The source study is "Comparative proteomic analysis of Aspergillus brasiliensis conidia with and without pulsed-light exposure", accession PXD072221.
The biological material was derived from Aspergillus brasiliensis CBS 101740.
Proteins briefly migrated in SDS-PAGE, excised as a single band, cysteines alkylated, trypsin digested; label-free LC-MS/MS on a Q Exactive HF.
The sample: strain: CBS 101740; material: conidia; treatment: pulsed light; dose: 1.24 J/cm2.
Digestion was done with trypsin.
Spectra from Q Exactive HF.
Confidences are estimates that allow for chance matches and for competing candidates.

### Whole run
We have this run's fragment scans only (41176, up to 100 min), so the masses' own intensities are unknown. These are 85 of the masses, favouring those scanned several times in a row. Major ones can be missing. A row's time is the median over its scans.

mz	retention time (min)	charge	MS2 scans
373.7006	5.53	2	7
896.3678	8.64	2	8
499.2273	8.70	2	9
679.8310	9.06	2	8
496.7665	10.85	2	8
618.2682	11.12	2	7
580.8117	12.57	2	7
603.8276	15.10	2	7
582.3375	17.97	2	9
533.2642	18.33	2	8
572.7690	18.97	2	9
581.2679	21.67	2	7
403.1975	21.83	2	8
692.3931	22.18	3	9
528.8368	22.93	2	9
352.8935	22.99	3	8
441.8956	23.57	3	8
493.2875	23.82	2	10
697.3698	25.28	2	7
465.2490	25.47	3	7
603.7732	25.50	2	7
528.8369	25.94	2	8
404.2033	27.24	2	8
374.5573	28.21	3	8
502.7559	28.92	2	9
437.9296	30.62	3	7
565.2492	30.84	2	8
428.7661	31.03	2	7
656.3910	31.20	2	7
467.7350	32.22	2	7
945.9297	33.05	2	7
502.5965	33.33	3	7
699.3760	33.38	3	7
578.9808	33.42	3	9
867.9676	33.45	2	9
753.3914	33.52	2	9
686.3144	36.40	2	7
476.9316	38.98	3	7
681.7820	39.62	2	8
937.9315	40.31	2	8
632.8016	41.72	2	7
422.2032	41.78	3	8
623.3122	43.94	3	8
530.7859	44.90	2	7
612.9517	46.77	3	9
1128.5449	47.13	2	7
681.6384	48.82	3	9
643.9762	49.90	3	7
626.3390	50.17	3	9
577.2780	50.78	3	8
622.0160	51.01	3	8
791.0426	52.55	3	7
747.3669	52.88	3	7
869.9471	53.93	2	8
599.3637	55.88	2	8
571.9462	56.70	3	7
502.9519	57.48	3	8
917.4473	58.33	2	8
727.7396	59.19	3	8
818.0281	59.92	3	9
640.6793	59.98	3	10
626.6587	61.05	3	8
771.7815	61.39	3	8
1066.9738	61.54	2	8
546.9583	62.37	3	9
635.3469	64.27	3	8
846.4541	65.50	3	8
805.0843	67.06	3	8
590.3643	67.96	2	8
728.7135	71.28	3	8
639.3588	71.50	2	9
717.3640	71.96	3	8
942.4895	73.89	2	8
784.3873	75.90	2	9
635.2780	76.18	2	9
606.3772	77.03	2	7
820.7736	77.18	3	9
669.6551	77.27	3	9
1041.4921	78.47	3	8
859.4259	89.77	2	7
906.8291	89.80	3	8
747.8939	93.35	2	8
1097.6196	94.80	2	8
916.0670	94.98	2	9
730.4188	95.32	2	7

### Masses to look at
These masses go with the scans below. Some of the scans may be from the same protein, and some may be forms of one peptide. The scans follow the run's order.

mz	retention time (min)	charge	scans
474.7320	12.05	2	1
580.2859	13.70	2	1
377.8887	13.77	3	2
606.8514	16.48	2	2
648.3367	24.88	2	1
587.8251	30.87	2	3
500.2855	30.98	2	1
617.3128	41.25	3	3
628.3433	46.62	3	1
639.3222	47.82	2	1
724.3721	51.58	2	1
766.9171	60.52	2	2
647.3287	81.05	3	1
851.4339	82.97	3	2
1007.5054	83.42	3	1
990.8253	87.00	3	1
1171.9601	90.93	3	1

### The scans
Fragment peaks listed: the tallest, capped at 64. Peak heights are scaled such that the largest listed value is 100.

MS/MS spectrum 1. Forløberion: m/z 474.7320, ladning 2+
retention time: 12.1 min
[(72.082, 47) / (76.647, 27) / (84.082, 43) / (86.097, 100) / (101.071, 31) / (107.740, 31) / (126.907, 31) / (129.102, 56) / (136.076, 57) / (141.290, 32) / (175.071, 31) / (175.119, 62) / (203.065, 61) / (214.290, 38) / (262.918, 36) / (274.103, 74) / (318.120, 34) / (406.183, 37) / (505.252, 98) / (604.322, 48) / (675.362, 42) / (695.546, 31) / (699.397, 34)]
Annotated peaks:
y1 175.12
y3 406.18
y4 505.25
y5 604.32
y6 675.36
b2 203.07
b3 274.10
y2-NH3 318.12
a2 175.07
immonium V 72.08
Possible peptides:
1) SDAAVVAC(+57.02)R [99%]
Protein: Uncharacterized protein (ASPBRDRAFT_123590, A0A1L9ULY6)

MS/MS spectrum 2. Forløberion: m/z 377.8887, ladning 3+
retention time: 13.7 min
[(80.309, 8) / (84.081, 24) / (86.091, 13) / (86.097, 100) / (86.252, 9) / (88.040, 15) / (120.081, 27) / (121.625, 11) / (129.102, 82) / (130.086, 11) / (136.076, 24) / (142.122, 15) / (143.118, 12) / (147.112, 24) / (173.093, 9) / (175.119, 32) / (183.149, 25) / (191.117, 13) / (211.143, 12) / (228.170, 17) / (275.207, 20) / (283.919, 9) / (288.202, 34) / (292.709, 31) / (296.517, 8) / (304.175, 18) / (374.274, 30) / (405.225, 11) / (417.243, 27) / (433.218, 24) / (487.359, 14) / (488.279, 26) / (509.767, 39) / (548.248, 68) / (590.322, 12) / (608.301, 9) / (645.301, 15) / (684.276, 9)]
Annotated peaks:
y1 147.11
y2 275.21
y3 374.27
y4 487.36
y5++ 292.71
y8++ 488.28
b2 304.18
b3 433.22
b4 548.25
b5 645.30
y1-H2O 129.10
y1-NH3 130.09
a3 405.23
int. PI-CO 183.15
int. PI 211.14
int. VK 228.17
immonium K-NH3 84.08
immonium L/I 86.10
immonium D 88.04
immonium F 120.08
Possible peptides:
1) RFEDPIVKK [99%]
Protein: Endoplasmic reticulum chaperone BIP (ASPBRDRAFT_42852, A0A1L9UIM5)

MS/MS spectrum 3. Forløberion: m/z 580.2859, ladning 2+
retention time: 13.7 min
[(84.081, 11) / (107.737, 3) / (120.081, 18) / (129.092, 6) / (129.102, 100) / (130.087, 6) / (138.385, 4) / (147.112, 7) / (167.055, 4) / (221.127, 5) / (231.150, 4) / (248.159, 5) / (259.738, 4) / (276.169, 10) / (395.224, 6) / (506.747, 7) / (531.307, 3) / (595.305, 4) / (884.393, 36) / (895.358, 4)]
Annotated peaks:
y1 147.11
y2 248.16
y3 395.22
y5 595.31
y8 884.39
y9++ 506.75
b2 276.17
y1-H2O 129.10
y1-NH3 130.09
immonium K-NH3 84.08
immonium F 120.08
Possible peptides:
1) FKSSDEAFTK [99%]
Protein: Endoplasmic reticulum chaperone BIP (ASPBRDRAFT_42852, A0A1L9UIM5)

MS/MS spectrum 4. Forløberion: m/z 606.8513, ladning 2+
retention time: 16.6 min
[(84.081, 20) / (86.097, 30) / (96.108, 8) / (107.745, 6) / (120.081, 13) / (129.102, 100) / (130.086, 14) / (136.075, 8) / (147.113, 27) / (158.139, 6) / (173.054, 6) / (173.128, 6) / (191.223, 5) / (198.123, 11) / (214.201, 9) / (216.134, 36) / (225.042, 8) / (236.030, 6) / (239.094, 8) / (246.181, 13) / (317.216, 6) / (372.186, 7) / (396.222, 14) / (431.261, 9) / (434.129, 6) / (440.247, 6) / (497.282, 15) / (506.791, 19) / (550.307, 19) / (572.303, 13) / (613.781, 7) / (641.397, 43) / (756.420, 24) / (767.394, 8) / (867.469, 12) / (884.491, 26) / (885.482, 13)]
Annotated peaks:
y1 147.11
y2 246.18
y3 317.22
y4 431.26
y6 641.40
y7 756.42
y9++ 506.79
y10++ 550.31
b5 572.30
y1-H2O 129.10
y1-NH3 130.09
b4-NH3 440.25
a2 173.13
int. SK-H2O 198.12
int. SK 216.13
int. KQD 372.19
int. PINA 396.22
immonium K-NH3 84.08
immonium L/I 86.10
Possible peptides:
1) LSKQDPINAVK [99%]
Protein: Calnexin (ASPBRDRAFT_27695, A0A1L9USY7)

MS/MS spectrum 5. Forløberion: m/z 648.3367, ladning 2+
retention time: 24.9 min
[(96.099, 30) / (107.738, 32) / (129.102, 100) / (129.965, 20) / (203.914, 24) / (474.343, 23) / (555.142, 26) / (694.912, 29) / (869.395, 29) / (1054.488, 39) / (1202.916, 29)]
Annotated peaks:
y7 869.40
y9 1054.49
y1-H2O 129.10
Possible peptides:
1) KIANPAYFEDK [60%]
2) another sequence or form [40%]
Protein: Calnexin (ASPBRDRAFT_27695, A0A1L9USY7), if the peptide is right

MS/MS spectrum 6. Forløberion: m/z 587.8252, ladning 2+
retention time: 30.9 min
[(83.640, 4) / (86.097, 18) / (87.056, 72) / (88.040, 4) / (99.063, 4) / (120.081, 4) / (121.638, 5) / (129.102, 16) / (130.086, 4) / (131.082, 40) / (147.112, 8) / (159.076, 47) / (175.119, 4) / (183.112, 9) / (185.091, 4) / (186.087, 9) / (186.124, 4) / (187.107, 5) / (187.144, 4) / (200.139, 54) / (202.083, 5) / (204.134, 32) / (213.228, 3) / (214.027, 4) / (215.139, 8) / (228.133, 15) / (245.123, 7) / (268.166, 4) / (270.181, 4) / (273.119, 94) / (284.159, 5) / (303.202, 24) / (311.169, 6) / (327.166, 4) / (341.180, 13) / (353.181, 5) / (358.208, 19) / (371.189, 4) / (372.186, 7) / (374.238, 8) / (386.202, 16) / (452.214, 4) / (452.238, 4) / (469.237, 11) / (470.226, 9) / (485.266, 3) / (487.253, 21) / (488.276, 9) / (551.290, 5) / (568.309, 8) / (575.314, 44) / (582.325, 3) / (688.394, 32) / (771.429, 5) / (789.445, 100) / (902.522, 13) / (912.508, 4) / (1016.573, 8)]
Annotated peaks:
y1 147.11
y2 204.13
y3 303.20
y4 374.24
y5 488.28
y6 575.31
y7 688.39
y8 789.45
y9 902.52
y10 1016.57
b2 159.08
b3 273.12
b4 386.20
b5 487.25
y1-H2O 129.10
y1-NH3 130.09
y2-H2O 186.12
y2-NH3 187.11
y8-H2O 771.43
b5-H2O 469.24
b5-NH3 470.23
b6-H2O 582.33
a2 131.08
a3 245.12
a4 358.21
int. AN 186.09
int. IT-CO 187.14
int. NI-CO 200.14
int. SN 202.08
int. IT 215.14
int. NI 228.13
int. SNAV 372.19
immonium L/I 86.10
immonium N 87.06
Possible peptides:
1) SANITISNAVGK [99%]
Protein: Endoplasmic reticulum chaperone BIP (ASPBRDRAFT_42852, A0A1L9UIM5)

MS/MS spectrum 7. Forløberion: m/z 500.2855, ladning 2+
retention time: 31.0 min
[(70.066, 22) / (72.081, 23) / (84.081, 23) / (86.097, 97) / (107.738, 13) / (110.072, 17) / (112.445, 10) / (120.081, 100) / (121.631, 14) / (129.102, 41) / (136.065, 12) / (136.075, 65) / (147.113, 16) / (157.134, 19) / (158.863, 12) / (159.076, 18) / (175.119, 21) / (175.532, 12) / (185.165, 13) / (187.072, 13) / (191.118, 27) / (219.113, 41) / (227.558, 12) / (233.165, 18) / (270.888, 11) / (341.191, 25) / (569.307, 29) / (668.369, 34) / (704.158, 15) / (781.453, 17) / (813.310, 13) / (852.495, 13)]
Annotated peaks:
y1 147.11
y3 341.19
y5 569.31
y6 668.37
y7 781.45
y8 852.50
b2 219.11
y1-H2O 129.10
a2 191.12
immonium V 72.08
immonium K-NH3 84.08
immonium L/I 86.10
immonium H 110.07
immonium F 120.08
Possible peptides:
1) FAIVIDHGK [99%]
Protein: Thioredoxin peroxidase (ASPBRDRAFT_590302, A0A1L9UKP1)

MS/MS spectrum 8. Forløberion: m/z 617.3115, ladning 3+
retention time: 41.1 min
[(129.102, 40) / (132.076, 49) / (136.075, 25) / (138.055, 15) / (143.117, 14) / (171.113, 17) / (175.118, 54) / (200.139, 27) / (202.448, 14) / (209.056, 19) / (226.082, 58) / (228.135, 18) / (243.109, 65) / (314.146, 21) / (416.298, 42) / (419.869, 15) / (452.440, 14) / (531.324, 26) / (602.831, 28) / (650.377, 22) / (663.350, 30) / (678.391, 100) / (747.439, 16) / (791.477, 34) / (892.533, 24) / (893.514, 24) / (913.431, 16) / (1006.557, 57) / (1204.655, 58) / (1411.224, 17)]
Annotated peaks:
y1 175.12
y3 416.30
y4 531.32
y5 678.39
y6 791.48
y7 892.53
y8 1006.56
y10 1204.66
y10++ 602.83
b2 243.11
b3 314.15
y3-NH3++ 200.14
b2-NH3 226.08
Possible peptides:
1) NQAAM(+15.99)NPTNTIFDIKR [99%]
Protein: Endoplasmic reticulum chaperone BIP (ASPBRDRAFT_42852, A0A1L9UIM5)

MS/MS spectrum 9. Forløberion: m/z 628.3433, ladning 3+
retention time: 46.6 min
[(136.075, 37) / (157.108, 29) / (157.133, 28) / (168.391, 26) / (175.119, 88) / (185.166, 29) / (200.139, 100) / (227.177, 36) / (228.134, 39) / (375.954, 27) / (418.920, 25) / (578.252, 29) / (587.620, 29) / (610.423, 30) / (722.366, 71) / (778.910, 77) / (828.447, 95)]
Annotated peaks:
y1 175.12
y13++ 722.37
y14++ 778.91
y15++ 828.45
b2 228.13
y1-H2O 157.11
a2 200.14
immonium Y 136.08
Possible peptides:
1) NIVLSGGSTLYKDFGRR [90%]
Protein: Actin (ASPBRDRAFT_44667, A0A1L9UFP9)

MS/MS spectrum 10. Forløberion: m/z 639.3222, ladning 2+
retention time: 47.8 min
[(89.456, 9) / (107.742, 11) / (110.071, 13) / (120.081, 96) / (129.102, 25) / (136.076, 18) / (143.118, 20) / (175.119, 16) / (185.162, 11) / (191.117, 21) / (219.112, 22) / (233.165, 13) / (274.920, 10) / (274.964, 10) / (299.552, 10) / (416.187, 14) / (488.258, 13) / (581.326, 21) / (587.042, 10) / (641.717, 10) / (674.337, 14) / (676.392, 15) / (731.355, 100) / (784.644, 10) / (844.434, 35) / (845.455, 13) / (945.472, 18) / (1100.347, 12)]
Annotated peaks:
y1 175.12
y5 488.26
y6 674.34
y7 731.36
y8 844.43
y9 945.47
b2 219.11
b4-H2O 416.19
a2 191.12
immonium F 120.08
Possible peptides:
1) FANTLGWANAGR [99%]
Protein: Thioredoxin peroxidase (ASPBRDRAFT_590302, A0A1L9UKP1)

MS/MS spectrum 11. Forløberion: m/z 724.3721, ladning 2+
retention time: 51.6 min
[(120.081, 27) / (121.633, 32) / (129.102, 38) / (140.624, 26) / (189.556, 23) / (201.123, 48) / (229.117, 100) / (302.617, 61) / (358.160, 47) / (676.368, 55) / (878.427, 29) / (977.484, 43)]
Annotated peaks:
y6 676.37
y8 878.43
b2 229.12
b3 358.16
y1-H2O 129.10
a2 201.12
Possible peptides:
1) VEEIVSDPTMSLK [90%]
Protein: Endoplasmic reticulum chaperone BIP (ASPBRDRAFT_42852, A0A1L9UIM5)

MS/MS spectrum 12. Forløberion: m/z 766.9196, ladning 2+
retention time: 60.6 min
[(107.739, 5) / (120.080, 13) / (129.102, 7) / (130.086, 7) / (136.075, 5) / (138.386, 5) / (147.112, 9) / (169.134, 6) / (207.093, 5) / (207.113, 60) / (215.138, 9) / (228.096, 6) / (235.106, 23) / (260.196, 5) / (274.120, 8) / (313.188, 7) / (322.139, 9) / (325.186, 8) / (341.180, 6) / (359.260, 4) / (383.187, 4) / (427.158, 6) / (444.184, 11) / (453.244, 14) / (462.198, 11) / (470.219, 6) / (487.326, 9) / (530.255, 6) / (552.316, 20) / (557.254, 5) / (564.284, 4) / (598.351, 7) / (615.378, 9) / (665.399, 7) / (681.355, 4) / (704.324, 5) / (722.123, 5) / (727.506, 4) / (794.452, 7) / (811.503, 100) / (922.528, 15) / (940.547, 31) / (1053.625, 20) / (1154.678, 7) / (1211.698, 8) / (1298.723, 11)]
Annotated peaks:
y1 147.11
y2 260.20
y3 359.26
y4 487.33
y5 615.38
y7 811.50
y8 940.55
y9 1053.63
y10 1154.68
y11 1211.70
y12 1298.72
b2 235.11
b3 322.14
y1-H2O 129.10
y1-NH3 130.09
y5-NH3 598.35
y8-H2O 922.53
b5-H2O 462.20
b7-H2O 704.32
a2 207.11
int. TL 215.14
int. PVQ 325.19
int. PVQQ 453.24
int. PVQQV 552.32
int. PVQQVL 665.40
immonium F 120.08
Possible peptides:
1) SFSGTLEPVQQVLK [99%]
Protein: Endoplasmic reticulum chaperone BIP (ASPBRDRAFT_42852, A0A1L9UIM5)

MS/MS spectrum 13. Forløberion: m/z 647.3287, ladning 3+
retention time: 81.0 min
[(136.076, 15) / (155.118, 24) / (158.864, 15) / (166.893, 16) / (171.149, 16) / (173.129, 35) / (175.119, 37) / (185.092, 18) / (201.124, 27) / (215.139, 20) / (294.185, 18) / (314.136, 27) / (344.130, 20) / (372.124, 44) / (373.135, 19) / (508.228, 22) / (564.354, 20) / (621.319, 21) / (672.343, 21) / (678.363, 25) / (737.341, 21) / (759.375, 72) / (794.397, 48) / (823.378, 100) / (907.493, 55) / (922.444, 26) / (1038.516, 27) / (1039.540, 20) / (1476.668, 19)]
Annotated peaks:
y2 294.19
y5 564.35
y7 794.40
y8 907.49
y9 1038.52
b2 201.12
a2 173.13
int. DDAA 373.14
Possible peptides:
1) LSTTEIEQMIDDAAKFK [90%]
Protein: Endoplasmic reticulum chaperone BIP (ASPBRDRAFT_42852, A0A1L9UIM5)

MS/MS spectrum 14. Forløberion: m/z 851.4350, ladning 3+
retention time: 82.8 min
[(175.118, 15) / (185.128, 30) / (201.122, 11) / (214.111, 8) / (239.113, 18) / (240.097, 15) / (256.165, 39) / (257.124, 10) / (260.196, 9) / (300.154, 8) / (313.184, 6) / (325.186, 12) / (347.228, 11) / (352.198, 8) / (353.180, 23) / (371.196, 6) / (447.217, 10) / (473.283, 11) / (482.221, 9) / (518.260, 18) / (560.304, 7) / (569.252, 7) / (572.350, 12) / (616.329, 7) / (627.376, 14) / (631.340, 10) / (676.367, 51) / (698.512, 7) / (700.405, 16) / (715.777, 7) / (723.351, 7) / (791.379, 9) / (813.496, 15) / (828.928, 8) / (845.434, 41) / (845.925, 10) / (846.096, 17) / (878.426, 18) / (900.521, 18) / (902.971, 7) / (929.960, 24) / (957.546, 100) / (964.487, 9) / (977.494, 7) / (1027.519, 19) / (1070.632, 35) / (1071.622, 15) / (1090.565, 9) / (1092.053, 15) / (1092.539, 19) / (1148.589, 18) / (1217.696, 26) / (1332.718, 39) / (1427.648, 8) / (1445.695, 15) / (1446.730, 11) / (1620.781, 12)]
Annotated peaks:
y2 260.20
y3 347.23
y6 676.37
y8 878.43
y9 977.49
y10 1090.57
y15++ 845.93
y18++ 1027.52
y19++ 1092.05
y20++ 1148.59
b2 257.12
b2-H2O 239.11
b2-NH3 240.10
b3-H2O 352.20
b3-NH3 353.18
b4-NH3 482.22
b5-NH3 569.25
b12-NH3 1445.70
b12-NH3++ 723.35
b14-H2O++ 828.93
b16-H2O++ 929.96
precursor-H2O+++ 845.43
Possible peptides:
1) QQLESYISRVEEIVSDPTMSLK [90%]
Protein: Endoplasmic reticulum chaperone BIP (ASPBRDRAFT_42852, A0A1L9UIM5)

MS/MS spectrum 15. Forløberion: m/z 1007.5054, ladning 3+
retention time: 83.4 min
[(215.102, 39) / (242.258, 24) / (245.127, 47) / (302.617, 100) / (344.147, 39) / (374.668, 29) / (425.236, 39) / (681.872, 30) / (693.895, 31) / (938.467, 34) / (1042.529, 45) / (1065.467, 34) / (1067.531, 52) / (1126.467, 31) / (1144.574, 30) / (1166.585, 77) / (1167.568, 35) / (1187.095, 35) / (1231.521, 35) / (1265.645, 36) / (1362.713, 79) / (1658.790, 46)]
Annotated peaks:
y8 938.47
y9 1067.53
y10 1166.59
y11 1265.65
y12 1362.71
y12++ 681.87
b2 215.10
b3 344.15
b15 1658.79
int. PF 245.13
int. PVVE 425.24
Possible peptides:
1) DVESWPFKVVDQGGNPVVEVEYLGETK [90%]
Protein: Endoplasmic reticulum chaperone BIP (ASPBRDRAFT_42852, A0A1L9UIM5)

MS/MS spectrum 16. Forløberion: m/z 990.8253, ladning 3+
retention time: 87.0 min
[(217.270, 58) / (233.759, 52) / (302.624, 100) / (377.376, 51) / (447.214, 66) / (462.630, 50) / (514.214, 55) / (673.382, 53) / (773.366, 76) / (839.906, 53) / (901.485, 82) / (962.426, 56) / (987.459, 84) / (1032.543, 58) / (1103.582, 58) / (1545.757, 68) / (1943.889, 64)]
Annotated peaks:
y4 447.21
y6 673.38
y8 901.49
y9 1032.54
y10 1103.58
y14 1545.76
y14++ 773.37
b9 987.46
int. PSEEA 514.21
Possible peptides:
1) LVDTESDNLLGGPLPSEEAMLDIIDQGK via the M+1 peak [90%]
Protein: 3'(2'),5'-bisphosphate nucleotidase (ASPBRDRAFT_50824, A0A1L9V278)

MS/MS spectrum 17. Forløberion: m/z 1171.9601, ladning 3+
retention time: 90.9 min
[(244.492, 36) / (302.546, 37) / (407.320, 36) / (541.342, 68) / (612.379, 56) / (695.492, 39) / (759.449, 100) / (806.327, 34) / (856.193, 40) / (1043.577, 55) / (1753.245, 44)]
Annotated peaks:
y5 541.34
y6 612.38
y7 759.45
Possible peptides:
1) ASSAETQDLLLLDVVPLSLGVAM(+15.99)EGN(+0.98)IFAPVVAR via the M+1 peak [25%]
2) ASSAETQDLLLLDVVPLSLGVAM(+15.99)EGNIFAPVVAR via the M+2 peak [25%]
3) ASSAETQ(+0.98)DLLLLDVVPLSLGVAM(+15.99)EGNIFAPVVAR via the M+1 peak [10%]
4) another sequence or form [40%]
Protein: Endoplasmic reticulum chaperone BIP (ASPBRDRAFT_42852, A0A1L9UIM5), if the peptide is right

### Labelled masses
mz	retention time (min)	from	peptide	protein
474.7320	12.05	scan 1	SDAAVVAC(+57.02)R	Uncharacterized protein (A0A1L9ULY6)
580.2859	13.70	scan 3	FKSSDEAFTK	Endoplasmic reticulum chaperone BIP (A0A1L9UIM5)
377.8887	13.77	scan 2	RFEDPIVKK	Endoplasmic reticulum chaperone BIP (A0A1L9UIM5)
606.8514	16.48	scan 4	LSKQDPINAVK	Calnexin (A0A1L9USY7)
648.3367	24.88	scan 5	KIANPAYFEDK (uncertain)	Calnexin (A0A1L9USY7), if the peptide is right
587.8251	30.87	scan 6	SANITISNAVGK	Endoplasmic reticulum chaperone BIP (A0A1L9UIM5)
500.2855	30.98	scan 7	FAIVIDHGK	Thioredoxin peroxidase (A0A1L9UKP1)
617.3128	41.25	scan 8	NQAAM(+15.99)NPTNTIFDIKR	Endoplasmic reticulum chaperone BIP (A0A1L9UIM5)
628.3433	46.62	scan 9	NIVLSGGSTLYKDFGRR	Actin (A0A1L9UFP9)
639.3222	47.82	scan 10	FANTLGWANAGR	Thioredoxin peroxidase (A0A1L9UKP1)
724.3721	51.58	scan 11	VEEIVSDPTMSLK	Endoplasmic reticulum chaperone BIP (A0A1L9UIM5)
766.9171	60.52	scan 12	SFSGTLEPVQQVLK	Endoplasmic reticulum chaperone BIP (A0A1L9UIM5)
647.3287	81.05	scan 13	LSTTEIEQMIDDAAKFK	Endoplasmic reticulum chaperone BIP (A0A1L9UIM5)
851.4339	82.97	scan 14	QQLESYISRVEEIVSDPTMSLK	Endoplasmic reticulum chaperone BIP (A0A1L9UIM5)
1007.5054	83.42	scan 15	DVESWPFKVVDQGGNPVVEVEYLGETK	Endoplasmic reticulum chaperone BIP (A0A1L9UIM5)
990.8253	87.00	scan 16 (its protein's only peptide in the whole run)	LVDTESDNLLGGPLPSEEAMLDIIDQGK via the M+1 peak	3'(2'),5'-bisphosphate nucleotidase (A0A1L9V278) (rests on one peptide)
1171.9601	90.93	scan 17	ASSAETQDLLLLDVVPLSLGVAM(+15.99)EGN(+0.98)IFAPVVAR via the M+1 peak (only a guess)	Endoplasmic reticulum chaperone BIP (A0A1L9UIM5), if the peptide is right

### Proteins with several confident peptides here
- Scans 2, 3, 6, 8, 11, 12, 13, 14 and 15: 9 peptides of Endoplasmic reticulum chaperone BIP (ASPBRDRAFT_42852, A0A1L9UIM5). These scans cover residues 60-75, 80-115, 313-326, 503-539 and 545-566 of its 614 residues. Scan 17 may belong here too.
- Scans 7 and 10: 2 peptides of Thioredoxin peroxidase (ASPBRDRAFT_590302, A0A1L9UKP1). These scans cover residues 118-129 and 133-141 of its 166 residues.